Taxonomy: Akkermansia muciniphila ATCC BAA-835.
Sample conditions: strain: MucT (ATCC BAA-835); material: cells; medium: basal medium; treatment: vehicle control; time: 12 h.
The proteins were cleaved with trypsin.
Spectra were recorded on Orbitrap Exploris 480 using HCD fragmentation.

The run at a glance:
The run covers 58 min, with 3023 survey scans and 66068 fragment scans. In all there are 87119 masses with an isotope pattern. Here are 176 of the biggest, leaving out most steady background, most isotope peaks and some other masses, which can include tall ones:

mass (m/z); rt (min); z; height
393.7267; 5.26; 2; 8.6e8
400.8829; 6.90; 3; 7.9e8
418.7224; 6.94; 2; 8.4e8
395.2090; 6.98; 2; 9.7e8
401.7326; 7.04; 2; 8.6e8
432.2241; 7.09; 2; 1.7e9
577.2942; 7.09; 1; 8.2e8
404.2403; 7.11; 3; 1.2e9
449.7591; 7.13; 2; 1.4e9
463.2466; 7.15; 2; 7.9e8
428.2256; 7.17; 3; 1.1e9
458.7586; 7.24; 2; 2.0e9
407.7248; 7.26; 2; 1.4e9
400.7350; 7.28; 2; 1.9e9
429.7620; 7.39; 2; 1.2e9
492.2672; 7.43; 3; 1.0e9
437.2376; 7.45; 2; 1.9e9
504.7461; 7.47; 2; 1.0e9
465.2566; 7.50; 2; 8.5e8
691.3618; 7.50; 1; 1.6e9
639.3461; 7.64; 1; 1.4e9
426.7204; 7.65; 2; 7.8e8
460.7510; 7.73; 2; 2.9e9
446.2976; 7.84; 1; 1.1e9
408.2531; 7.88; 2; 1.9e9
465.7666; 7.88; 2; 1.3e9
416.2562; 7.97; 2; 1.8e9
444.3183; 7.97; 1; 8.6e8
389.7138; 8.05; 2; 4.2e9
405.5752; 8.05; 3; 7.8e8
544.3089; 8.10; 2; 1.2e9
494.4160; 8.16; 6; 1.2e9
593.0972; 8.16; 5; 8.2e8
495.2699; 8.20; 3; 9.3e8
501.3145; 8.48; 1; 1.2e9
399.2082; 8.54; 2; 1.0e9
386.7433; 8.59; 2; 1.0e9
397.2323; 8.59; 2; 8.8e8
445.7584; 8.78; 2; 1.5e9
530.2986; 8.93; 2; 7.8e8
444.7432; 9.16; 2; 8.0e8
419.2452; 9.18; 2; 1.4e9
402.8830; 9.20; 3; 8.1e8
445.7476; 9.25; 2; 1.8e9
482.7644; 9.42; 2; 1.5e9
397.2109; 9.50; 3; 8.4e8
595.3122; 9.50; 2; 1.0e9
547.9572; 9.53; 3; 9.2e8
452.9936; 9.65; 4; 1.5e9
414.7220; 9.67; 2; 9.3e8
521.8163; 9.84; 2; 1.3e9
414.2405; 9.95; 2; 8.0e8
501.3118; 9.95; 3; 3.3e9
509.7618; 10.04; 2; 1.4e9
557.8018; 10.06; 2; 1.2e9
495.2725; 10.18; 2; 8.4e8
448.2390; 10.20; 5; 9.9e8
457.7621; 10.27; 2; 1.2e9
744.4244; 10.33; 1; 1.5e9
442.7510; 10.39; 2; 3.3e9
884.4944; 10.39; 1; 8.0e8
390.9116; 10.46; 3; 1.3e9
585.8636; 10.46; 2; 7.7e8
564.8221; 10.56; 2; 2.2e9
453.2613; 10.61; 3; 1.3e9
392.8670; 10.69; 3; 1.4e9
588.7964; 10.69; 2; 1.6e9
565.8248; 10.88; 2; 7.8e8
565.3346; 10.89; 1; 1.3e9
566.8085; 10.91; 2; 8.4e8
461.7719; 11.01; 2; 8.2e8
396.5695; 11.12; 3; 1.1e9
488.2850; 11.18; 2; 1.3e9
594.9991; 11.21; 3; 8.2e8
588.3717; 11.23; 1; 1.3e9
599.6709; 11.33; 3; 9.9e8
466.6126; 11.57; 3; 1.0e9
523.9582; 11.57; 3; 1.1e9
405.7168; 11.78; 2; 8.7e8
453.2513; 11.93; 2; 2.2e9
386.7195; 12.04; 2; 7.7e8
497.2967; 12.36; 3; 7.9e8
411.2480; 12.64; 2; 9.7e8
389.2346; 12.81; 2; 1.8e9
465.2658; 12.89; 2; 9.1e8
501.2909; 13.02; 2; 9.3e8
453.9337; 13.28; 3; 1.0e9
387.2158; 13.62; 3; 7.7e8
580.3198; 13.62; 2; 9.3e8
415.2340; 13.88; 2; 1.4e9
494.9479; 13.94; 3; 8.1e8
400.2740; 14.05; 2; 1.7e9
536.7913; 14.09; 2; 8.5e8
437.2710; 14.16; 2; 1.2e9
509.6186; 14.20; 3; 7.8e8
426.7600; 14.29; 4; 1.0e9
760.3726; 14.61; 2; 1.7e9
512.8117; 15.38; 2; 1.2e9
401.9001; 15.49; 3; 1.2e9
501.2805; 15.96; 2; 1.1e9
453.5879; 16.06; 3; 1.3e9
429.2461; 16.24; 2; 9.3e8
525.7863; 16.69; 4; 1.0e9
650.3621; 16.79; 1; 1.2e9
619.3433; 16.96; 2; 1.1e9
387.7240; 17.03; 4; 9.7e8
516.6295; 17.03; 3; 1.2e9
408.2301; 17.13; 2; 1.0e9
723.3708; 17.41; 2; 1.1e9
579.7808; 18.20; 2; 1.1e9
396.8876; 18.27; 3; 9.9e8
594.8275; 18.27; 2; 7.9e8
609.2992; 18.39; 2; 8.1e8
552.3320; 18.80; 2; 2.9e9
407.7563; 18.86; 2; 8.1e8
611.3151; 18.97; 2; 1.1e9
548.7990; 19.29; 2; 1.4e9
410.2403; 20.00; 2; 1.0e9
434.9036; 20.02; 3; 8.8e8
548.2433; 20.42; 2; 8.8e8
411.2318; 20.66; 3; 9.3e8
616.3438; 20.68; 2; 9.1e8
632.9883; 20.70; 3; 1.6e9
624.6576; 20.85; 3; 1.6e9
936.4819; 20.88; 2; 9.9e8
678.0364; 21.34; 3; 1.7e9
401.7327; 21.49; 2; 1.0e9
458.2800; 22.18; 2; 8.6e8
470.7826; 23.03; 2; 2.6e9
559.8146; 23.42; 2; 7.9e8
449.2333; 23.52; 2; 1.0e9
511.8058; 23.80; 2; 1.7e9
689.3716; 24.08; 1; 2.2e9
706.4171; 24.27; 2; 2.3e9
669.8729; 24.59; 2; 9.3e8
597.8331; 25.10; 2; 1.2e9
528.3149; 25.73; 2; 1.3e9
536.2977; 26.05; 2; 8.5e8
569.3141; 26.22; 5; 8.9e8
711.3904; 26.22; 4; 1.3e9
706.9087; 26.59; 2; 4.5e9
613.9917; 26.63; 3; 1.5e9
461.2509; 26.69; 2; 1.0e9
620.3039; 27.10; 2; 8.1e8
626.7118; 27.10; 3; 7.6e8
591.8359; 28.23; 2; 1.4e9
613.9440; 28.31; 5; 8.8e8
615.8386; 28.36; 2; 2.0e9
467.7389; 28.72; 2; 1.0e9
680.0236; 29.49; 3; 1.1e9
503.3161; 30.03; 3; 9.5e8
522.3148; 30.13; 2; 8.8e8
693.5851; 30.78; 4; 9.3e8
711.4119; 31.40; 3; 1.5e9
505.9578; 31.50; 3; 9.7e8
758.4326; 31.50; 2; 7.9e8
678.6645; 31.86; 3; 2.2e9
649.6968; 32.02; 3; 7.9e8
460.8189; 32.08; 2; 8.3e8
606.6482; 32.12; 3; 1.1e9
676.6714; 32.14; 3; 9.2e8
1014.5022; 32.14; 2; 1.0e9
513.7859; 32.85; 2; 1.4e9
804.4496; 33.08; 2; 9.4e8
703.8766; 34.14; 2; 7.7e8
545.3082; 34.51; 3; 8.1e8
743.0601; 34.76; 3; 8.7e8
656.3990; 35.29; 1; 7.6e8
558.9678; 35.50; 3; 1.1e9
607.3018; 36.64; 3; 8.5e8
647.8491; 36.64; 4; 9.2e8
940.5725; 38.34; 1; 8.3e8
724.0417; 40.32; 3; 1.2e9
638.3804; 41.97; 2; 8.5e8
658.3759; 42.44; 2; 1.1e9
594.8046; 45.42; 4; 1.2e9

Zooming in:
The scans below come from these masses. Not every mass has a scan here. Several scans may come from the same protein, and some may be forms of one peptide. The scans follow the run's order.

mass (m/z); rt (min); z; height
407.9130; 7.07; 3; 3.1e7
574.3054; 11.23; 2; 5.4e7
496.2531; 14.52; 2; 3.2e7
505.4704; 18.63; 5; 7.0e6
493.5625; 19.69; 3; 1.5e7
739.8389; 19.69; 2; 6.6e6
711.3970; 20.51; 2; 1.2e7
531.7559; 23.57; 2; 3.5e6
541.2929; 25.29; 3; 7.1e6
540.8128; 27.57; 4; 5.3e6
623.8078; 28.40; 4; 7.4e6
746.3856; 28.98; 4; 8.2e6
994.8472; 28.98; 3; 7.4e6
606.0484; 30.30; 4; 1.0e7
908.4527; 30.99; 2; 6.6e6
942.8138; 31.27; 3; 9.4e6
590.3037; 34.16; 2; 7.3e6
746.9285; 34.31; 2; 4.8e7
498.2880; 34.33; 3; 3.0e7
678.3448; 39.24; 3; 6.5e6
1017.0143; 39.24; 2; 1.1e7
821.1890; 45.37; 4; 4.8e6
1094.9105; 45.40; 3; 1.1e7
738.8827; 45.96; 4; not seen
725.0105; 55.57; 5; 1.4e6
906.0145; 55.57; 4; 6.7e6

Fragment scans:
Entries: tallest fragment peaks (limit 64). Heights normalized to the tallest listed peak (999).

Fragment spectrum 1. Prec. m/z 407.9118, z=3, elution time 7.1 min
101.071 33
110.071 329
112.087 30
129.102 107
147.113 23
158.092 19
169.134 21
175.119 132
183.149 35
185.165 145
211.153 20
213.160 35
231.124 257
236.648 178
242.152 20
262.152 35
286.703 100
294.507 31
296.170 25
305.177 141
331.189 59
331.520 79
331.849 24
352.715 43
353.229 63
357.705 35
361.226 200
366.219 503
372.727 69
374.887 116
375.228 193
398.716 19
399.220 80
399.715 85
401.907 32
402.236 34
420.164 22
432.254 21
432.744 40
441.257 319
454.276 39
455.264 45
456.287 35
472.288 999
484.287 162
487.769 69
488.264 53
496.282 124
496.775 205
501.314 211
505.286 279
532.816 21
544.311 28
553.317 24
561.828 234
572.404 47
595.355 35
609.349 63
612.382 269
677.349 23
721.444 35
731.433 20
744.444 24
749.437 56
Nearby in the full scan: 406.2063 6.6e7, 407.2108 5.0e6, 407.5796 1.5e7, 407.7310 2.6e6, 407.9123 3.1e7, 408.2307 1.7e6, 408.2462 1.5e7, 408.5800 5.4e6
Fragment ions: y1 +R 175.119 | y4 +KIR 572.404 | y4++ 286.703 | y6 +GD 744.444 | y6++ 372.727 | y7++ +H 441.257 | y7+++ 294.507 | y8++ +Q 505.286 | y9++ +L 561.828 | y9+++ 374.887 | b2 +VL 213.160 | y1-NH3 158.092 | y7-H2O++ 432.254 | y7-NH3++ 432.744 | y8-H2O++ 496.282 | y8-NH3++ 496.775 | y9-NH3++ 553.317 | a2 185.165 | prec-H2O+++ 401.907 | prec-NH3+++ 402.236 | imm. Q 101.071 | imm. H 110.071 | imm. R-NH3 112.087
First choice: VLQHGDKIRR
Confidence: 0.95
Protein: Aldo/keto reductase (Amuc_1527, B2ULG1)
Apparently also in the isolation window: RVVEKHPLSR, charge 3, m/z 407.58; its peaks: y2 262.152 | y4 472.288 | b4 484.287 | y5 609.349 | b5 612.382 | b6 749.437

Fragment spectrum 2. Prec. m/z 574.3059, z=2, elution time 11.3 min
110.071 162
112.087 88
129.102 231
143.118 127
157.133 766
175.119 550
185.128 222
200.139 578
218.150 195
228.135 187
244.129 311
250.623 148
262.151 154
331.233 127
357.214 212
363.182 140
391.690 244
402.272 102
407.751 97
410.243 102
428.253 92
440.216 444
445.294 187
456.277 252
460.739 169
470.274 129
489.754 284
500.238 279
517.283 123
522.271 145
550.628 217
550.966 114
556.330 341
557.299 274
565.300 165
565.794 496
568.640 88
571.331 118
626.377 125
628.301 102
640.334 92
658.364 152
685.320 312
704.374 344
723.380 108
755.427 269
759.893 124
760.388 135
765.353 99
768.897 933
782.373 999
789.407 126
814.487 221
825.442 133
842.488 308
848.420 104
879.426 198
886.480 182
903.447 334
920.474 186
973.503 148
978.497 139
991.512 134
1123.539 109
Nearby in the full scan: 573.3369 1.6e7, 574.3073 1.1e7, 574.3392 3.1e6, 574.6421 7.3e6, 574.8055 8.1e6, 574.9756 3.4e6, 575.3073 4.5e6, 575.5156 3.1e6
Fragment ions: y1 +R 175.119 | y8 920.474 | y8++ 460.739 | y9++ +I 517.283 | b2 +NI 228.135 | y5-NH3 571.331 | y7-NH3 789.407 | y8-NH3 903.447 | a2 200.139 | prec-H2O++ 565.300 | prec-NH3++ 565.794 | imm. R-NH3 112.087
First choice: NINSMSAVRR
Confidence: 0.45
Alternative assignments: NLNSMSAVRR [0.45]
Leucine and isoleucine cannot be told apart here.
Protein: Aspartyl/glutamyl-tRNA(Asn/Gln) amidotransferase subunit B (gatB, B2UMA7)
Apparently also in the isolation window: ALEKRPFPPGQHGMR, charge 3, m/z 574.31; its peaks: b2 185.128 | y3 363.182 | y4 500.238 | y5 628.301 | y6 685.320 | y7 782.373 | b7 842.488 | y8 879.426

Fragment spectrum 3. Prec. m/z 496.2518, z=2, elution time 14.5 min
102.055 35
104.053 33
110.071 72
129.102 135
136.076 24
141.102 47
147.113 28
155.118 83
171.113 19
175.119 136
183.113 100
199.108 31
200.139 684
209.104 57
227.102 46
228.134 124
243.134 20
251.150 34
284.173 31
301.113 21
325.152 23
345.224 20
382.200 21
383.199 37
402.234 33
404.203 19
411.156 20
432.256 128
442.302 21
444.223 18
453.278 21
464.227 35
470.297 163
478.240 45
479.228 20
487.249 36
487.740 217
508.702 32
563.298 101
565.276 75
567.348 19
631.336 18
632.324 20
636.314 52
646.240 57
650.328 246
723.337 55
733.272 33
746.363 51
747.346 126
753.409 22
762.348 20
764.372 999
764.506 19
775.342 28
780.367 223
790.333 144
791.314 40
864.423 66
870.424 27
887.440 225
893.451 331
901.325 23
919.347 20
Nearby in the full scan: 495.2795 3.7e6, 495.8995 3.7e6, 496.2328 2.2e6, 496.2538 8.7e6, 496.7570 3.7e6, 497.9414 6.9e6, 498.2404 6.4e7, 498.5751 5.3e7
Fragment ions: y1 +R 175.119 | y3 +AV 345.224 | y4 +S 432.256 | y5 +M 563.298 | y6 +S 650.328 | y7 +N 764.372 | b2 +NI 228.134 | y6-H2O 632.324 | y7-H2O 746.363 | y7-NH3 747.346 | b3-NH3 325.152 | a2 200.139 | prec-H2O++ 487.249 | prec-NH3++ 487.740 | internal-AV 171.113 | imm. M 104.053
First choice: NINSMSAVR
Confidence: 0.50
Alternative assignments: NLNSMSAVR [0.50]
Leucine and isoleucine cannot be told apart here.
Protein: Aspartyl/glutamyl-tRNA(Asn/Gln) amidotransferase subunit B (gatB, B2UMA7)

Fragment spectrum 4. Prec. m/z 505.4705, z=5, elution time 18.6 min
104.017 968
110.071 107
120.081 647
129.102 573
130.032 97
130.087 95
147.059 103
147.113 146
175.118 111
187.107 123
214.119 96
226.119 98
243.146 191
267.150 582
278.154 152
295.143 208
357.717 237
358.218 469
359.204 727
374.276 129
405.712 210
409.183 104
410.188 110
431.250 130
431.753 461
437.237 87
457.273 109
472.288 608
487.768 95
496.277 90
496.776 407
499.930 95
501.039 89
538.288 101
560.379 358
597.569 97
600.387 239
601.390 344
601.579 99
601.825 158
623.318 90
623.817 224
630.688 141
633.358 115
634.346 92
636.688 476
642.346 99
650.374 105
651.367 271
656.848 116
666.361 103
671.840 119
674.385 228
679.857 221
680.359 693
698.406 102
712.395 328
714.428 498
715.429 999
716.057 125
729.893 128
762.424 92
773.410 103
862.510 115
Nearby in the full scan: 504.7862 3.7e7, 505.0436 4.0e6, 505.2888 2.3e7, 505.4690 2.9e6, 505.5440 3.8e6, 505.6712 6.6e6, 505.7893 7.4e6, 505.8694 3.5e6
Fragment ions: y1 +K 147.113 | y2 +M 278.154 | y7 762.424 | y17+++ 636.688 | y18+++ +I 674.385 | y19+++ +N 712.395 | y1-H2O 129.102 | y1-NH3 130.087 | b11-H2O++ 623.318 | a1 147.059 | imm. H 110.071
First choice: C(pam)DVNISLRPHGQKELGAKVEMK
Confidence: 0.30
Alternative assignments: something else [0.70]
Protein: Aspartyl/glutamyl-tRNA(Asn/Gln) amidotransferase subunit B (gatB, B2UMA7), if the peptide is right

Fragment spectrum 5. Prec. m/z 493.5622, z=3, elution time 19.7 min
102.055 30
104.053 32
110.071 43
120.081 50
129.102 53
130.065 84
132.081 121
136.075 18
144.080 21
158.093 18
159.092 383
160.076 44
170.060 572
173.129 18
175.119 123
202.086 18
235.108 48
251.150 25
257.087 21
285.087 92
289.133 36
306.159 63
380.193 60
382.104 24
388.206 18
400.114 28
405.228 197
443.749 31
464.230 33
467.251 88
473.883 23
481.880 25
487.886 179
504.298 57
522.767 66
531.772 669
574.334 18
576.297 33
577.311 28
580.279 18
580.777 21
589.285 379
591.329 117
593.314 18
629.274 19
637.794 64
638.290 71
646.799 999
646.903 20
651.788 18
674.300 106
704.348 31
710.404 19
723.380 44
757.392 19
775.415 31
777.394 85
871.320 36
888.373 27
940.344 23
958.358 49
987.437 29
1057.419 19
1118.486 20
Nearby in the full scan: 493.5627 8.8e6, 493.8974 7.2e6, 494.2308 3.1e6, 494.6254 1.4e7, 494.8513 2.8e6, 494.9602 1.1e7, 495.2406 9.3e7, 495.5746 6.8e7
Fragment ions: y1 +R 175.119 | y2 +M 306.159 | y3 +V 405.228 | y4 +V 504.298 | y5 +S 591.329 | y7 +GE 777.394 | y8++ +R 467.251 | y9++ +E 531.772 | y10++ +D 589.285 | y11++ +D 646.799 | y1-NH3 158.093 | y2-NH3 289.133 | y3-NH3 388.206 | y7-H2O++ 380.193 | y9-H2O++ 522.767 | y10-H2O++ 580.279 | y10-NH3++ 580.777 | y11-H2O++ 637.794 | y11-NH3++ 638.290 | b7-NH3 871.320 | b8-NH3 958.358 | b9-NH3 1057.419 | prec-NH3+++ 487.886 | imm. E 102.055 | imm. M 104.053 | imm. W 159.092
First choice: WDDERGESVVMR
Confidence: 0.99
Protein: Aspartyl/glutamyl-tRNA(Asn/Gln) amidotransferase subunit B (gatB, B2UMA7)

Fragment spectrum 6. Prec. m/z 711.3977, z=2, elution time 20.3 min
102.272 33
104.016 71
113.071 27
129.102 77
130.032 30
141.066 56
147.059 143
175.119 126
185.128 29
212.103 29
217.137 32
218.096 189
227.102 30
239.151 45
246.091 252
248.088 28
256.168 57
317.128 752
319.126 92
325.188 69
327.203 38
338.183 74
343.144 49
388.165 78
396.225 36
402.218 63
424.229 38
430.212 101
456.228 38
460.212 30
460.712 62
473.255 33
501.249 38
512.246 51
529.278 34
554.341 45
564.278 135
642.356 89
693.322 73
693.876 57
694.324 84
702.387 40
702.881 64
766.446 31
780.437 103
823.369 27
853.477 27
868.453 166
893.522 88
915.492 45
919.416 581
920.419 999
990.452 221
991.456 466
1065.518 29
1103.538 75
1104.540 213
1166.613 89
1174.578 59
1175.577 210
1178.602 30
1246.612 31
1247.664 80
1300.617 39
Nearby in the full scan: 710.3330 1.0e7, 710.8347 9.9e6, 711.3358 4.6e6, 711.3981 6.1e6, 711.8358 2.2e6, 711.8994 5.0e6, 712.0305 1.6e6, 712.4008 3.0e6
Fragment ions: y1 +R 175.119 | y4 +PQE 529.278 | y5 +L 642.356 | y7 +PE 868.453 | y10 +GQI 1166.613 | b5 554.341 | b7 +PE 780.437 | b8 +L 893.522 | b11 +PQE 1247.664 | y4-NH3 512.246 | b2-NH3 239.151 | b4-NH3 424.229 | prec-H2O++ 702.387 | prec-NH3++ 702.881
First choice: VRGQIPELPQER
Confidence: 0.90
Protein: Aspartyl/glutamyl-tRNA(Asn/Gln) amidotransferase subunit B (gatB, B2UMA7)

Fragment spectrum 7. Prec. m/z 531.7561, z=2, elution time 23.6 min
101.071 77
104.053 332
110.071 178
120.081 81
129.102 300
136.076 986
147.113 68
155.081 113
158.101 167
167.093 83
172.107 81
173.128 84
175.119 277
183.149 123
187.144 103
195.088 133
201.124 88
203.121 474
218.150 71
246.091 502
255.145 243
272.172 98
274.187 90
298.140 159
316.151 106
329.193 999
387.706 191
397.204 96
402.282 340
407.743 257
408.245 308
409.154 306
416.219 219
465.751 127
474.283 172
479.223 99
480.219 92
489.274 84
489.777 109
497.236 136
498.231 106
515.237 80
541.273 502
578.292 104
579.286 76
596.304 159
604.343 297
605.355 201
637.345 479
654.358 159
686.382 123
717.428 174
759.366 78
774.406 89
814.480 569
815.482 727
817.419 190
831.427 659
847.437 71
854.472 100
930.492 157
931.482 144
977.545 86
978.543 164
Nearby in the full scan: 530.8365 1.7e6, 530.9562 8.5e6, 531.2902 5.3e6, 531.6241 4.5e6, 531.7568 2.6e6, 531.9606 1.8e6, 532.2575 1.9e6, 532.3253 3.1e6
Fragment ions: y1 +R 175.119 | y3 +PG 329.193 | y5 +PD 541.273 | y6 +L 654.358 | y7 +Y 817.419 | b2 +MN 246.091 | b3 +Y 409.154 | imm. M 104.053 | imm. Y 136.076
First choice: MNYLPDPGR
Confidence: 0.98
Protein: Aldo/keto reductase (Amuc_1527, B2ULG1)
Apparently also in the isolation window: QAVDTVYPLSDVRK, charge 3, m/z 530.96; its peaks: y1 147.113 | y3 402.282 | y5 604.343 | y6 717.428 | y7 814.480 | y8 977.545

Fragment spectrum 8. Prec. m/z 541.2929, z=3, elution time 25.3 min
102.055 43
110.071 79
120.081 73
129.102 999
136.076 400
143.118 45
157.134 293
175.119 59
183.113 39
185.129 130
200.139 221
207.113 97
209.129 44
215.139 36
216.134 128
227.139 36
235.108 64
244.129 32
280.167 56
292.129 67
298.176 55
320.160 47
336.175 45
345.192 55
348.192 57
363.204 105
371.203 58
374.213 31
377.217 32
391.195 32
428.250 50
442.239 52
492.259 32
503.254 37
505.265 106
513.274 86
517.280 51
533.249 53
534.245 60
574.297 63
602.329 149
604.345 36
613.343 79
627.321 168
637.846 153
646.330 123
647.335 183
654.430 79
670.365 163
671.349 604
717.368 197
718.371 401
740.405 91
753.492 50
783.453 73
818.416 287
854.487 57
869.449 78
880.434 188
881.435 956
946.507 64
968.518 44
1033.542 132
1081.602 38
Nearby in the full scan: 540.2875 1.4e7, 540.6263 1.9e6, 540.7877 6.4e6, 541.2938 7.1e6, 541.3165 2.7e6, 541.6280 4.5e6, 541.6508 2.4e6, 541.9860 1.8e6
Fragment ions: y1 +R 175.119 | y3 +QA 374.213 | y4 +E 503.254 | y5 +A 574.297 | y6 +P 671.349 | y6++ 336.175 | y7 +F 818.416 | y8 +K 946.507 | y9 +S 1033.542 | y9++ 517.280 | y11++ +GI 602.329 | y12++ +A 637.846 | b2 +AL 185.129 | b3 +Y 348.192 | a2 157.134 | internal-YAG 292.129 | internal-SKF-H2O 345.192 | internal-SKF 363.204 | imm. E 102.055 | imm. F 120.081 | imm. Y 136.076
First choice: ALYAGISKFPAEQAR
Confidence: 0.90
Protein: Aldo/keto reductase (Amuc_1527, B2ULG1)
Apparently also in the isolation window: LADKIIVELNAAHSK, charge 3, m/z 541.31; its peaks: y3 371.203 | b4 428.250 | y4 442.239 | y6 627.321 | y7 740.405 | b7 753.492 | y8 869.449 | y9 968.518 | y10 1081.602

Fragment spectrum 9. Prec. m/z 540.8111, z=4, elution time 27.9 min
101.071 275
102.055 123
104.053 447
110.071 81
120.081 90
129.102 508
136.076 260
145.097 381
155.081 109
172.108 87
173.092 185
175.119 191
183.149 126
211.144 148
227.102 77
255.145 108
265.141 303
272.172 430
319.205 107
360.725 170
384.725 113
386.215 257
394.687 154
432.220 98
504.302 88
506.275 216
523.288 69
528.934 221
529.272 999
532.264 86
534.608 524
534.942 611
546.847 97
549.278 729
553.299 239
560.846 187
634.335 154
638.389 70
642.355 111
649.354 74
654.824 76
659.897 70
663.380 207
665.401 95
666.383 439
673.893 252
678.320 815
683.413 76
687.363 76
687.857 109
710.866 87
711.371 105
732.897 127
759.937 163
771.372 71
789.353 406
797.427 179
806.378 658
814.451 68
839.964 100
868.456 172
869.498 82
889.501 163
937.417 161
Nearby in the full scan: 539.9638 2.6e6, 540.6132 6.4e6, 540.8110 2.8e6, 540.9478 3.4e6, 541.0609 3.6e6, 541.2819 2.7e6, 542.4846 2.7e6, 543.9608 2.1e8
Compared with scan 6, this peptide measures about 738.43 Da heavier. Shared peaks include scan 6's y1, y4, y5 and y7.
Fragment ions: y1 +R 175.119 | y3 +QE 432.220 | y4 +P 529.272 | y4++ 265.141 | y5 +L 642.355 | y7 +PE 868.456 | y14++ 839.964 | y15++ +V 889.501 | y17+++ +PL 663.380 | b2 +TA 173.092 | b14++ 759.937 | b2-H2O 155.081 | a2 145.097 | imm. Q 101.071 | imm. E 102.055
First choice: TAPLVEKVRGQIPELPQER
Confidence: 0.90
Protein: Aspartyl/glutamyl-tRNA(Asn/Gln) amidotransferase subunit B (gatB, B2UMA7)
Apparently also in the isolation window: QALKELMQEYNPR, charge 3, m/z 540.61; its peaks: y2 272.172 | y3 386.215 | y4 549.278 | y5 678.320 | b6 683.413 | y6 806.378 | b7 814.451 | y7 937.417

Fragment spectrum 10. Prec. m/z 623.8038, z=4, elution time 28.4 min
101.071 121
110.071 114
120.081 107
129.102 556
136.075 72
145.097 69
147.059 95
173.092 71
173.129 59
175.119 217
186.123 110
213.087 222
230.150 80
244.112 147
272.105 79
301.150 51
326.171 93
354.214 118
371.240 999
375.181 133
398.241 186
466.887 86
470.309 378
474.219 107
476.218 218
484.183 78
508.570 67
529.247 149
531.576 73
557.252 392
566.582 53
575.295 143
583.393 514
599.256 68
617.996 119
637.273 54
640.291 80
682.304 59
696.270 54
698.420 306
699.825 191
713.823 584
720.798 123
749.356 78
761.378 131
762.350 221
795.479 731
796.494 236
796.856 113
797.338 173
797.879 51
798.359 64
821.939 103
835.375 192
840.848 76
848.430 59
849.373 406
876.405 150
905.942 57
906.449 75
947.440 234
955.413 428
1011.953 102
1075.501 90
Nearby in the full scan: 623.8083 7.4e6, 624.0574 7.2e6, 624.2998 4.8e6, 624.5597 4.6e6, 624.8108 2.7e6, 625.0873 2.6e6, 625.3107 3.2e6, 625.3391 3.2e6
Fragment ions: y1 +R 175.119 | y3 +PV 371.240 | y3++ 186.123 | y4 +V 470.309 | y5 +L 583.393 | y6 +D 698.420 | y7 +P 795.479 | y7++ 398.241 | y13++ 848.430 | b2 +TK 230.150 | b4 +ED 474.219 | b7 +AHD 797.338 | b10++ +YRY 640.291 | b11++ +F 713.823 | b11+++ 476.218 | b12++ +P 762.350 | b12+++ 508.570 | b13++ +C(pam) 849.373 | b13+++ 566.582 | b15++ +PD 955.413 | b15+++ 637.273 | b16++ +L 1011.953 | y3-NH3 354.214 | internal-PD 213.087 | internal-PC(pam)-CO 244.112 | internal-PC(pam) 272.105 | internal-PDL 326.171 | internal-PC(pam)PD 484.183 | imm. H 110.071 | imm. F 120.081 | imm. Y 136.075
First choice: TKEDAHDYRYFPC(pam)PDLVPVR
Confidence: 0.90
Protein: Aspartyl/glutamyl-tRNA(Asn/Gln) amidotransferase subunit B (gatB, B2UMA7)

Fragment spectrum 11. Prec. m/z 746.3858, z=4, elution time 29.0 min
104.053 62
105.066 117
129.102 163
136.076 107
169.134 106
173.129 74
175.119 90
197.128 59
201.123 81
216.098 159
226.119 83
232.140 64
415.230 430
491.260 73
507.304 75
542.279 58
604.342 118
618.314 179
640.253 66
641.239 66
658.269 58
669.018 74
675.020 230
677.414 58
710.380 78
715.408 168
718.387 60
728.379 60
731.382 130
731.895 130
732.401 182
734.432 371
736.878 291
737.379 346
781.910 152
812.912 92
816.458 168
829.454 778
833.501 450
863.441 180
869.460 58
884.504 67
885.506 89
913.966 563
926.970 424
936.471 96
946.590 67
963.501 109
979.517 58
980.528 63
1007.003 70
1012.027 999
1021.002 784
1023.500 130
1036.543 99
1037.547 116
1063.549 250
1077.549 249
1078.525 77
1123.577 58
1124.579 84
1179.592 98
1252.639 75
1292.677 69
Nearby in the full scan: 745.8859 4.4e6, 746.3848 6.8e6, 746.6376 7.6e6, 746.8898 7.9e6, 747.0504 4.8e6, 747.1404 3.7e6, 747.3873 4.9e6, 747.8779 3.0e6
Fragment ions: y1 +R 175.119 | y4 +QST 491.260 | y5 +I 604.342 | y6 +Q 732.401 | y7 +P 829.454 | y7++ 415.230 | b13++ 812.912 | b13+++ 542.279 | b14++ +L 869.460 | b15++ +D 926.970 | b15+++ 618.314 | b17++ +MG 1021.002 | b18++ +I 1077.549 | imm. M 104.053 | imm. Y 136.076
First choice: RALHYEIQRQAEELDMGIPQIQSTR
Confidence: 0.90
Protein: Aspartyl/glutamyl-tRNA(Asn/Gln) amidotransferase subunit B (gatB, B2UMA7)
Apparently also in the isolation window: MKQVQVAVVGASGYTGQELLR, charge 3, m/z 745.41; its peaks: y6 715.408 | y7 816.458 | b8 884.504 | y8 979.517 | y9 1036.543 | y10 1123.577

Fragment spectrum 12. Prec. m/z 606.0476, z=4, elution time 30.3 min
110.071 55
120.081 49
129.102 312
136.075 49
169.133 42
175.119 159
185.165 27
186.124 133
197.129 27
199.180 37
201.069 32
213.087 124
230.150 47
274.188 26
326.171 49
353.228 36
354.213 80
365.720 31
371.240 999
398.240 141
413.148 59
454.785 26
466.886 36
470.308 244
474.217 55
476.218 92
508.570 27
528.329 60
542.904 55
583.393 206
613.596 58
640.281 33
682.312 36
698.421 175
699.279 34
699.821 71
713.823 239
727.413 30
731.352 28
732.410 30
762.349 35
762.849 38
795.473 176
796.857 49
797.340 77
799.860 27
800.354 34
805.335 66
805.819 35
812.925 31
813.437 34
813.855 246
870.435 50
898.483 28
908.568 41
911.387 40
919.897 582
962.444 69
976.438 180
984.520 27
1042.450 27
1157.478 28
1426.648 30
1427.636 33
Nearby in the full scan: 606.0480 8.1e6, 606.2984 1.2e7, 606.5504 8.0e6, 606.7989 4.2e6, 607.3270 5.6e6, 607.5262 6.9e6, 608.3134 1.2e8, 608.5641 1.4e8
Against scan 10, the neutral mass is about 71.02 Da lighter. The peaks in common include scan 10's y1, y3, y3++, y4, y5, y6, y7 and y7++. Shifted by that mass, divided by the ion's charge: that scan's b13++ to 813.855, b13+++ to 542.904, b15++ to 919.897, b15+++ to 613.596, b16++ to 976.438.
Fragment ions: y1 +R 175.119 | y2 +V 274.188 | y3 +P 371.240 | y3++ 186.124 | y4 +V 470.308 | y5 +L 583.393 | y6 +D 698.421 | y7 +P 795.473 | y7++ 398.240 | y8 +C 898.483 | y13++ 812.925 | y14++ +D 870.435 | y18+++ 731.352 | b2 +TK 230.150 | b4 +ED 474.217 | b6 +AH 682.312 | b7 +D 797.340 | b11 1426.648 | b11++ 713.823 | b11+++ 476.218 | b12++ +P 762.349 | b12+++ 508.570 | b13++ +C 813.855 | b13+++ 542.904 | b15++ +PD 919.897 | b15+++ 613.596 | b16++ +L 976.438 | y3-H2O 353.228 | y3-NH3 354.213 | b13-NH3++ 805.335 | b15-NH3++ 911.387 | internal-VP-CO 169.133 | internal-VP 197.129 | internal-PC 201.069 | internal-PD 213.087 | internal-PDL 326.171 | internal-PCPD 413.148 | imm. H 110.071 | imm. F 120.081 | imm. Y 136.075 | b12++ iso1 762.849
First choice: TKEDAHDYRYFPCPDLVPVR
Confidence: 0.99
Protein: Aspartyl/glutamyl-tRNA(Asn/Gln) amidotransferase subunit B (gatB, B2UMA7)

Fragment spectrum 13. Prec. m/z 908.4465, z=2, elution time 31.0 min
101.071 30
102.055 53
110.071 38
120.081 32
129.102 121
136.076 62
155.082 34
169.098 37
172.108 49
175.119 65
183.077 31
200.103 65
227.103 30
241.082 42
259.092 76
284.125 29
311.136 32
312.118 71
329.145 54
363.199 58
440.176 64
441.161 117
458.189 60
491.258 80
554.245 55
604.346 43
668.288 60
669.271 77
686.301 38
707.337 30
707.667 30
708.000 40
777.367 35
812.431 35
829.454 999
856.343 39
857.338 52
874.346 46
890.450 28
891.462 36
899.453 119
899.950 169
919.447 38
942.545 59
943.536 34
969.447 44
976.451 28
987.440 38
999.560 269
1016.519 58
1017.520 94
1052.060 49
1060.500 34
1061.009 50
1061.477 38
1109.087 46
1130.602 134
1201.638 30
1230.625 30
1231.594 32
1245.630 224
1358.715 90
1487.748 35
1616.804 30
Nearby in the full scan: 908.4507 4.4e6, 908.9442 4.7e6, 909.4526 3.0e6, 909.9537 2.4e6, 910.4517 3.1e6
Relative to scan 11, the neutral mass is about 1166.64 Da lighter. Shared peaks include that scan's y1, y4, y5 and y7.
Fragment ions: y1 +R 175.119 | y3 +ST 363.199 | y4 +Q 491.258 | y5 +I 604.346 | y7 +PQ 829.454 | y8 +I 942.545 | y9 +G 999.560 | y10 +M 1130.602 | y11 +D 1245.630 | y12 +L 1358.715 | y13 +E 1487.748 | y14 +E 1616.804 | b2 +QA 200.103 | b3 +E 329.145 | b4 +E 458.189 | b6 +LD 686.301 | b9 +MGI 987.440 | y7-NH3 812.431 | b2-NH3 183.077 | b3-H2O 311.136 | b3-NH3 312.118 | b4-H2O 440.176 | b4-NH3 441.161 | b5-NH3 554.245 | b6-H2O 668.288 | b6-NH3 669.271 | b8-NH3 857.338 | a1 101.071 | a2 172.108 | prec-H2O++ 899.453 | internal-EE-H2O 241.082 | internal-EE 259.092 | imm. E 102.055 | prec-H2O++ iso1 899.950
First choice: QAEELDMGIPQIQSTR
Confidence: 0.99
Protein: Aspartyl/glutamyl-tRNA(Asn/Gln) amidotransferase subunit B (gatB, B2UMA7)

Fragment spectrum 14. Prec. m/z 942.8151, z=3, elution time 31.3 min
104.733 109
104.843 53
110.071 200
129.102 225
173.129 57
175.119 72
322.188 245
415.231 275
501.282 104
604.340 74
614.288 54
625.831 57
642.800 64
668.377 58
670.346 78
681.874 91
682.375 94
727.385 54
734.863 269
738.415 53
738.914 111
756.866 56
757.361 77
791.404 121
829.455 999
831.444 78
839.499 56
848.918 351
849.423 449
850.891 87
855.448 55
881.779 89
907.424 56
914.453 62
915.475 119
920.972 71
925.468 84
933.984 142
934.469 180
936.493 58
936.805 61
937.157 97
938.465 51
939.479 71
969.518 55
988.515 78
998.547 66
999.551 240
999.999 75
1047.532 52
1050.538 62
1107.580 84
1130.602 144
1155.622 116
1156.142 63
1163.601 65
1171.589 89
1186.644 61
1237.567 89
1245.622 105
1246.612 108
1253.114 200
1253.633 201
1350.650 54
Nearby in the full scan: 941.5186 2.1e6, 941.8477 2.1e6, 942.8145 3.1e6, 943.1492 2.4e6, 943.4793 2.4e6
Against scan 11, the neutral mass is about 156.09 Da lighter. Recurring here: scan 11's y1, y5, y7 and y7++. Shifted by that mass, divided by the ion's charge: that scan's b13++ to 734.863 (b12++ here), b14++ to 791.404 (b13++ here), b15++ to 848.918 (b14++ here).
Fragment ions: y1 +R 175.119 | y5 604.340 | y7 +PQ 829.455 | y7++ 415.231 | y9 +GI 999.551 | y10 +M 1130.602 | y11 +D 1245.622 | y18++ 1050.538 | y20++ +EI 1171.589 | y21++ +Y 1253.114 | b3 +ALH 322.188 | b5 +YE 614.288 | b6 +I 727.385 | b7 +Q 855.448 | b11++ 670.346 | b12++ +E 734.863 | b13++ +L 791.404 | b14++ +D 848.918 | b15++ +M 914.453 | prec-H2O+++ 936.805 | imm. H 110.071 | b14++ iso1 849.423
First choice: ALHYEIQRQAEELDMGIPQIQSTR
Confidence: 0.99
Protein: Aspartyl/glutamyl-tRNA(Asn/Gln) amidotransferase subunit B (gatB, B2UMA7)

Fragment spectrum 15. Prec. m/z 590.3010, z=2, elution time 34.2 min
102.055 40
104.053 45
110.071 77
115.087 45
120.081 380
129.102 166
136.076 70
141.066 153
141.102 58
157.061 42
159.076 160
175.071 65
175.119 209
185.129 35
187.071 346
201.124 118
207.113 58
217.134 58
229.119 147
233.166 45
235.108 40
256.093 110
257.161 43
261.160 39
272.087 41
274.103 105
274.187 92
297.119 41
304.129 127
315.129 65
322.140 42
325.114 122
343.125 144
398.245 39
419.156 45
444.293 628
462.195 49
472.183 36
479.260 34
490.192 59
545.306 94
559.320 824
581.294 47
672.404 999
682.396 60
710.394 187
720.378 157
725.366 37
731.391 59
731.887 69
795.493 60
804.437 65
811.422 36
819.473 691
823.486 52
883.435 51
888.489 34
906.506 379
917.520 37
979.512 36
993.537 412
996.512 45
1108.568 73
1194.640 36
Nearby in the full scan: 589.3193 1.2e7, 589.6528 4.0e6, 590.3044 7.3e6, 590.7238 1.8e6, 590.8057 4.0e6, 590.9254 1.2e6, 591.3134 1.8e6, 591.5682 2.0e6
Fragment ions: y1 +R 175.119 | y2 +V 274.187 | y4 +GI 444.293 | y5 +D 559.320 | y6 +L 672.404 | y7 +F 819.473 | y8 +S 906.506 | y9 +S 993.537 | y10 +D 1108.568 | b2 +AD 187.071 | b3 +S 274.103 | y2-NH3 257.161 | y8-H2O 888.489 | b3-H2O 256.093 | b4-H2O 343.125 | b5-H2O 490.192 | a2 159.076 | prec-H2O++ 581.294 | internal-SS-H2O 157.061 | internal-SS 175.071 | internal-LD-CO 201.124 | internal-SF-CO 207.113 | internal-LD 229.119 | internal-FL-CO 233.166 | internal-SF 235.108 | internal-FL 261.160 | internal-SSF-H2O 304.129 | internal-SSF 322.140 | imm. F 120.081
First choice: ADSSFLDGIVR
Confidence: 0.90
Protein: Aspartyl/glutamyl-tRNA(Asn/Gln) amidotransferase subunit B (gatB, B2UMA7)

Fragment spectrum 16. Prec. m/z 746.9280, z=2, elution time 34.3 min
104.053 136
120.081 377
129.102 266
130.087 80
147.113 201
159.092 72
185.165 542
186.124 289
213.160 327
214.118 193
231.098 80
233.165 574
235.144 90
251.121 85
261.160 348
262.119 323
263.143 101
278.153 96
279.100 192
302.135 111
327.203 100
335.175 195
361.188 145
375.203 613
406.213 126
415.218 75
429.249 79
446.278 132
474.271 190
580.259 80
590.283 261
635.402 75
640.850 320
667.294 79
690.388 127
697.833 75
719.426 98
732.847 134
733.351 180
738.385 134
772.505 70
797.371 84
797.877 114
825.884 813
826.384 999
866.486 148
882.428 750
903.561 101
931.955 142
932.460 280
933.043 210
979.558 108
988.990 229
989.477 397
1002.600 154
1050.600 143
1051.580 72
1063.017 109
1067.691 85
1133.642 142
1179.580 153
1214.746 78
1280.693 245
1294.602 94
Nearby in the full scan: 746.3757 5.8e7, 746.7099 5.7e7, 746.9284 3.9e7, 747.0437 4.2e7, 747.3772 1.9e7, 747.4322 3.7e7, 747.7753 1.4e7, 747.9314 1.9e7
Fragment ions: y2 +ME 279.100 | y6 738.385 | y7 +K 866.486 | y8 +L 979.558 | y9 +A 1050.600 | y11 +TE 1280.693 | y11++ 640.850 | y12++ +V 690.388 | b2 +IV 213.160 | b10 1067.691 | b11 +F 1214.746 | y6-NH3++ 361.188 | a2 185.165 | internal-TEA 302.135 | internal-TEAL 415.218 | imm. M 104.053 | imm. F 120.081
First choice: IVTEALKKALFME
Confidence: 0.99
Protein: Aspartyl/glutamyl-tRNA(Asn/Gln) amidotransferase subunit B (gatB, B2UMA7)

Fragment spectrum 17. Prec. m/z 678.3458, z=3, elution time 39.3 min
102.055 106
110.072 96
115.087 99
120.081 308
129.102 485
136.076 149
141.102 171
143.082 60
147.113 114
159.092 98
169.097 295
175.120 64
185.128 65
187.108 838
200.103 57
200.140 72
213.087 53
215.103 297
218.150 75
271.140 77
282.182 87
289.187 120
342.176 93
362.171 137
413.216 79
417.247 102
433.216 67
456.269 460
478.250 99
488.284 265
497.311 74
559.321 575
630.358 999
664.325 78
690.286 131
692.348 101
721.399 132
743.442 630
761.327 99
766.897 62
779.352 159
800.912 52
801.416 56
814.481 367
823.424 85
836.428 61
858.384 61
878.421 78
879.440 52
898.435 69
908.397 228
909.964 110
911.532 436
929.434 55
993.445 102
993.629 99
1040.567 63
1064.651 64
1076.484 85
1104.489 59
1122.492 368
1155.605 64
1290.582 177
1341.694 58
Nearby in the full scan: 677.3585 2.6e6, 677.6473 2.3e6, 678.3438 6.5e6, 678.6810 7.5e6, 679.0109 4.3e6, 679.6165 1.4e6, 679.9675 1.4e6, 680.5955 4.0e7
Fragment ions: y1 +K 147.113 | y2 +A 218.150 | y3 +A 289.187 | y4 +Q 417.247 | y5 +A 488.284 | y6 +A 559.321 | y7 +A 630.358 | y8 +L 743.442 | y9 +A 814.481 | y10 +P 911.532 | y10++ 456.269 | y11 +E 1040.567 | y12 +D 1155.605 | y13 +W 1341.694 | y15++ +KM 800.912 | y16++ +A 836.428 | y17++ +F 909.964 | b2 +DV 215.103 | b3 +F 362.171 | b6 +AKM 692.348 | b7 +W 878.421 | b8 +D 993.445 | b9 +E 1122.492 | b11 +PA 1290.582 | y1-H2O 129.102 | y2-H2O 200.140 | b9-H2O 1104.489 | a2 187.108 | internal-AA-CO 115.087 | internal-PA-CO 141.102 | internal-AA 143.082 | internal-PA 169.097 | internal-AL 185.128 | internal-AQ 200.103 | internal-AAQ 271.140 | internal-PAL 282.182 | internal-AAAQ 342.176 | internal-FAKM 478.250 | imm. E 102.055 | imm. F 120.081 | imm. W 159.092 | y15++ iso1 801.416
First choice: DVFAKMWDEPALAAAQAAK
Confidence: 0.99
Protein: Aspartyl/glutamyl-tRNA(Asn/Gln) amidotransferase subunit B (gatB, B2UMA7)

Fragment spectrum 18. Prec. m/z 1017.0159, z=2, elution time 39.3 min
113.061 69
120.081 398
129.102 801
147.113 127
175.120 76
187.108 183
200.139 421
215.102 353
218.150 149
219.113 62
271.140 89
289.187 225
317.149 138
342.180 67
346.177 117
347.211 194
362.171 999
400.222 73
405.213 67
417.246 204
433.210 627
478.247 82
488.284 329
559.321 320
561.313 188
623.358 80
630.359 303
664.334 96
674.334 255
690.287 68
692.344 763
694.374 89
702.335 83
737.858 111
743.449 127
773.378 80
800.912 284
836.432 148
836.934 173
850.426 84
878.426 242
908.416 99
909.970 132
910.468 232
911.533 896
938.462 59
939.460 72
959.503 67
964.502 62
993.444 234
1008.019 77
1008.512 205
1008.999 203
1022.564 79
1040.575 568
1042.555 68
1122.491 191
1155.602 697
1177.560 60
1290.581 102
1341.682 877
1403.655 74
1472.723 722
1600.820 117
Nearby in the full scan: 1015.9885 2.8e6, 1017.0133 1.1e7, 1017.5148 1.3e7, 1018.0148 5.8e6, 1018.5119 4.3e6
The same neutral mass as scan 17, in a different charge state and at about the same time. Shared peaks include scan 17's y8, y10, y11, y12, y13, y15++, y16++ and y17++.
Fragment ions: y1 +K 147.113 | y2 +A 218.150 | y3 +A 289.187 | y4 +Q 417.246 | y5 +A 488.284 | y6 +A 559.321 | y7 +A 630.359 | y8 +L 743.449 | y10 +PA 911.533 | y11 +E 1040.575 | y12 +D 1155.602 | y13 +W 1341.682 | y14 +M 1472.723 | y15 +K 1600.820 | y15++ 800.912 | y16++ +A 836.432 | y17++ +F 909.970 | y18++ +V 959.503 | b2 +DV 215.102 | b3 +F 362.171 | b4 +A 433.210 | b6 +KM 692.344 | b7 +W 878.426 | b8 +D 993.444 | b9 +E 1122.491 | b11 +PA 1290.581 | b12++ +L 702.335 | b13++ +A 737.858 | b14++ +A 773.378 | y1-H2O 129.102 | y2-H2O 200.139 | y4-NH3 400.222 | y11-H2O 1022.564 | b6-H2O 674.334 | a2 187.108 | a4 405.213 | a7 850.426 | internal-FA 219.113 | internal-AAQ 271.140 | internal-AAAQ 342.180 | internal-FAK 347.211 | internal-FAKM 478.247 | imm. F 120.081 | y16++ iso1 836.934 | y17++ iso1 910.468
First choice: DVFAKMWDEPALAAAQAAK
Confidence: 0.99
Protein: Aspartyl/glutamyl-tRNA(Asn/Gln) amidotransferase subunit B (gatB, B2UMA7)

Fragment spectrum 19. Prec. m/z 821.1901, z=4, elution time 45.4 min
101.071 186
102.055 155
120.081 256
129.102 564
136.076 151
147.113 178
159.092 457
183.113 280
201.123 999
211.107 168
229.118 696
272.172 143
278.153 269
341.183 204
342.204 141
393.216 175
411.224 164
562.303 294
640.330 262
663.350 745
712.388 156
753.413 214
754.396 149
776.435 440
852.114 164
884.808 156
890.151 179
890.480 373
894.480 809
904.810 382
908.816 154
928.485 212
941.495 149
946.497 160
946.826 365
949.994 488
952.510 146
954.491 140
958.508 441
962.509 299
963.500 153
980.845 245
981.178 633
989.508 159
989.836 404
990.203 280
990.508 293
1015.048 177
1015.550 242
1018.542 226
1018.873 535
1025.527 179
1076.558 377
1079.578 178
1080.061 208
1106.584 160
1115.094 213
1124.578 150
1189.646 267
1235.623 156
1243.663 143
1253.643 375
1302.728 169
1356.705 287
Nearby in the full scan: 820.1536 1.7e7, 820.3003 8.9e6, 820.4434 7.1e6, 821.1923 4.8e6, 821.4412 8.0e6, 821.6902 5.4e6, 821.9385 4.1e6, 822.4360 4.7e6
Fragment ions: y1 +K 147.113 | y2 +M 278.153 | y5 +GQV 562.303 | y6 +T 663.350 | y7 +L 776.435 | y8 +W 962.509 | y9 +N 1076.558 | y10 +L 1189.646 | y11 +L 1302.728 | y16++ 894.480 | y17++ +Q 958.508 | y18++ +I 1015.048 | y19++ +E 1079.578 | y20++ +A 1115.094 | y24+++ 890.151 | y27+++ +SAN 980.845 | y28+++ +I 1018.542 | b2 +EV 229.118 | b3 +I 342.204 | b9 954.491 | b12 +VAE 1253.643 | b19++ 990.508 | y1-H2O 129.102 | y17-NH3++ 949.994 | b2-H2O 211.107 | b4-H2O 411.224 | b11-H2O 1106.584 | b12-H2O 1235.623 | a1 102.055 | a2 201.123 | internal-PDK 341.183 | internal-PDKVAE 640.330 | imm. Q 101.071 | imm. W 159.092 | y24+++ iso1 890.480 | y27+++ iso1 981.178 | y18++ iso1 1015.550 | y28+++ iso1 1018.873
First choice: EVISANPDKVAEIQGGNEKLLNWLTGQVMK
Confidence: 0.99
Protein: Aspartyl/glutamyl-tRNA(Asn/Gln) amidotransferase subunit B (gatB, B2UMA7)

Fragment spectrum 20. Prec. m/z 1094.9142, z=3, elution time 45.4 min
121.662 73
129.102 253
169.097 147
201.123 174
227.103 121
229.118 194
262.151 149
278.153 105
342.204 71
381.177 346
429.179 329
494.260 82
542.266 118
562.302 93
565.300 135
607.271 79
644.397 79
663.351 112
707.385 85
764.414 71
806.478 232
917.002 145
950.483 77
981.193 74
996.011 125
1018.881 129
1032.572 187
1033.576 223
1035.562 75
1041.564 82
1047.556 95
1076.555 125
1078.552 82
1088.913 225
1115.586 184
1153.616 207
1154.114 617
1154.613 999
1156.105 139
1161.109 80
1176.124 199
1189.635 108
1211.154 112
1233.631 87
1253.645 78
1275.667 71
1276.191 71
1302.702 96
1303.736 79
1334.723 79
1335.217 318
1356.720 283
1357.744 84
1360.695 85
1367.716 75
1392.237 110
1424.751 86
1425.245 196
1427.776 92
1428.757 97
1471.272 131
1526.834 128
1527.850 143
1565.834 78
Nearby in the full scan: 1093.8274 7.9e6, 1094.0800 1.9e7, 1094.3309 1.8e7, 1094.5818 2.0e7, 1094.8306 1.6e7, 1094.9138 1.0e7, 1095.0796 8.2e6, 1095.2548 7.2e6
Fragment ions: y2 +MK 278.153 | y5 +GQV 562.302 | y6 +T 663.351 | y9 +NWL 1076.555 | y10 +L 1189.635 | y11 +L 1302.702 | y20++ 1115.586 | y24++ 1335.217 | y25++ +N 1392.237 | y26++ +A 1427.776 | y27++ +S 1471.272 | y28+++ +I 1018.881 | b2 +EV 229.118 | b3 +I 342.204 | b12 1253.645 | b20++ 1047.556 | b22++ +LN 1161.109 | y1-H2O 129.102 | y17-NH3++ 950.483 | y21-H2O++ 1156.105 | b10-H2O 1035.562 | a2 201.123 | prec-H2O+++ 1088.913
First choice: EVISANPDKVAEIQGGN(deam)EKLLNWLTGQVMK
Confidence: 0.45
Alternative assignments: EVISANPDKVAEIQ(deam)GGNEKLLNWLTGQVMK [0.30]; something else [0.25]
Too few site-determining ions to place the modification firmly.
Protein: Aspartyl/glutamyl-tRNA(Asn/Gln) amidotransferase subunit B (gatB, B2UMA7), if the peptide is right

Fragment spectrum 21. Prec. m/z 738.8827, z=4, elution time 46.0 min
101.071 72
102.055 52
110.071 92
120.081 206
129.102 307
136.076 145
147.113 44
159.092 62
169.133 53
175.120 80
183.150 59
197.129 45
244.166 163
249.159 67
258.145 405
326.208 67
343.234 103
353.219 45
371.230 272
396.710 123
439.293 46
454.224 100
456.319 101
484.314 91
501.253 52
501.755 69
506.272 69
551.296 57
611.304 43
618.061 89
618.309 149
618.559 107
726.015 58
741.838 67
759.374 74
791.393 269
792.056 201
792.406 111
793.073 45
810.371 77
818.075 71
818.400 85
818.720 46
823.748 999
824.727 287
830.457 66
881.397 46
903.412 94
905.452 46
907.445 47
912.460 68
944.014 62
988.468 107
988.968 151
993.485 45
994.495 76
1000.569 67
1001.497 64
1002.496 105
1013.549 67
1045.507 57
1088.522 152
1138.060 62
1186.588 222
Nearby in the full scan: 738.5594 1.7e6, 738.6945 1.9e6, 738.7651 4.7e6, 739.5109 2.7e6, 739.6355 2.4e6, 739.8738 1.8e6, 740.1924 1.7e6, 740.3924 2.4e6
Fragment ions: y1 +R 175.120 | y6 792.406 | y6++ 396.710 | y7 +D 907.445 | y7++ 454.224 | y13++ 741.838 | y14++ +H 810.371 | y15++ +W 903.412 | y17++ +GL 988.468 | y19++ +SL 1088.522 | y19+++ 726.015 | y20++ +V 1138.060 | y21++ +P 1186.588 | y21+++ 791.393 | y22+++ +P 823.748 | b3 +SGL 258.145 | b4 +L 371.230 | b5 +L 484.314 | b4-H2O 353.219 | a4 343.234 | a5 456.319 | internal-PV-CO 169.133 | internal-PV 197.129 | imm. E 102.055 | imm. H 110.071 | imm. F 120.081 | imm. W 159.092 | y17++ iso1 988.968
First choice: SGLLLPPVSLGLWHNFGAADDFENARR
Confidence: 0.99
Protein: Aldo/keto reductase (Amuc_1527, B2ULG1)

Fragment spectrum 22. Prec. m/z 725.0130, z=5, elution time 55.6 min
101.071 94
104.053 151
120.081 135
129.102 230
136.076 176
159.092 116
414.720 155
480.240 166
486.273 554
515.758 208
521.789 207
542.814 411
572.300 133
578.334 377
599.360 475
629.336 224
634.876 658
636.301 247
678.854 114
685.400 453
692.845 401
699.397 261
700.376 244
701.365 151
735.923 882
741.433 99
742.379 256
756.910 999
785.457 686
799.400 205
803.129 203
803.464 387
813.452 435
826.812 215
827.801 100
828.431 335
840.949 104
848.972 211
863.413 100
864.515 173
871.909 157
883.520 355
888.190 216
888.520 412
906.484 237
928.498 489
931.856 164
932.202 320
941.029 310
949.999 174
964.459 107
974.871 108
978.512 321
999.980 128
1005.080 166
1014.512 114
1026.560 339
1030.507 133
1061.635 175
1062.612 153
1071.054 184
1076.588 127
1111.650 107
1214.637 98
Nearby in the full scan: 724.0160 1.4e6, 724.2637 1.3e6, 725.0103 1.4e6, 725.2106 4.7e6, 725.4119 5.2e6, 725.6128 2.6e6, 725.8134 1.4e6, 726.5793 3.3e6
Fragment ions: y9++ 486.273 | y10++ +I 542.814 | y11++ +L 599.360 | y12++ +A 634.876 | y13++ +T 685.400 | y14++ +T 735.923 | y15++ +V 785.457 | y17++ +PV 883.520 | y18++ +D 941.029 | y19++ +K 1005.080 | y22+++ +WVL 803.129 | y23+++ +A 826.812 | y24+++ +L 864.515 | y25+++ +A 888.190 | y26+++ +M 931.856 | b6 629.336 | b7 +A 700.376 | b8 +Q 828.431 | b8++ 414.720 | b9++ +M 480.240 | b10 +A 1030.507 | b10++ 515.758 | b11++ +L 572.300 | b12 +A 1214.637 | b17++ 928.498 | b19++ +PV 1026.560 | imm. Q 101.071 | imm. M 104.053 | imm. W 159.092 | y22+++ iso1 803.464 | y25+++ iso1 888.520
First choice: SRGQSLAQMALAWVLKDPVVTTALIGASRPSQIR
Confidence: 0.90
Protein: Aldo/keto reductase (Amuc_1527, B2ULG1)

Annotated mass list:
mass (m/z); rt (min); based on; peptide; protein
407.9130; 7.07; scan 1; VLQHGDKIRR; Aldo/keto reductase (B2ULG1)
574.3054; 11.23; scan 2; NINSMSAVRR (I or L uncertain); gatB
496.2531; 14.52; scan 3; NINSMSAVR (I or L uncertain); gatB
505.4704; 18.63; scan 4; C(pam)DVNISLRPHGQKELGAKVEMK (only a guess); gatB, if the peptide is right
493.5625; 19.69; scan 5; WDDERGESVVMR; gatB
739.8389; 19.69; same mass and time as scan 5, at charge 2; WDDERGESVVMR; gatB
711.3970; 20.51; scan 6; VRGQIPELPQER; gatB
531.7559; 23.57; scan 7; MNYLPDPGR; Aldo/keto reductase (B2ULG1)
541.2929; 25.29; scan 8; ALYAGISKFPAEQAR; Aldo/keto reductase (B2ULG1)
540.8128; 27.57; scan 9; TAPLVEKVRGQIPELPQER; gatB
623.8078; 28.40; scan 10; TKEDAHDYRYFPC(pam)PDLVPVR; gatB
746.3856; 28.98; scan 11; RALHYEIQRQAEELDMGIPQIQSTR; gatB
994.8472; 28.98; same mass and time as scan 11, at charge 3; RALHYEIQRQAEELDMGIPQIQSTR; gatB
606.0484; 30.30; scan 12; TKEDAHDYRYFPCPDLVPVR; gatB
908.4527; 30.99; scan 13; QAEELDMGIPQIQSTR; gatB
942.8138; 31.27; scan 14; ALHYEIQRQAEELDMGIPQIQSTR; gatB
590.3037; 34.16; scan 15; ADSSFLDGIVR; gatB
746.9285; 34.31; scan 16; IVTEALKKALFME; gatB
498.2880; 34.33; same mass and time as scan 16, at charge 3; IVTEALKKALFME; gatB
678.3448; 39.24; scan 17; DVFAKMWDEPALAAAQAAK; gatB
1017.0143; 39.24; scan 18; DVFAKMWDEPALAAAQAAK; gatB
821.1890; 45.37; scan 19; EVISANPDKVAEIQGGNEKLLNWLTGQVMK; gatB
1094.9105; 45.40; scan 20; EVISANPDKVAEIQGGN(deam)EKLLNWLTGQVMK (only a guess); gatB, if the peptide is right
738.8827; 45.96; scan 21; SGLLLPPVSLGLWHNFGAADDFENARR; Aldo/keto reductase (B2ULG1)
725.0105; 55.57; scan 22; SRGQSLAQMALAWVLKDPVVTTALIGASRPSQIR; Aldo/keto reductase (B2ULG1)
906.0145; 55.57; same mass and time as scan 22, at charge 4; SRGQSLAQMALAWVLKDPVVTTALIGASRPSQIR; Aldo/keto reductase (B2ULG1)

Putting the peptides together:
- Scans 1, 7, 8, 21 and 22: 5 peptides of Aldo/keto reductase (Amuc_1527, B2ULG1). These scans cover residues 1-9, 21-47, 162-176, 255-264 and 271-304 of its 329 residues.
- Scans 2, 3, 5, 6, 9, 10, 11, 12, 13, 14, 15, 16, 17, 18 and 19: 13 peptides of Aspartyl/glutamyl-tRNA(Asn/Gln) amidotransferase subunit B (gatB, B2UMA7). These scans cover residues 227-260, 262-312, 401-419, 426-466 and 476-488 of its 488 residues. Scans 4 and 20 may belong here too.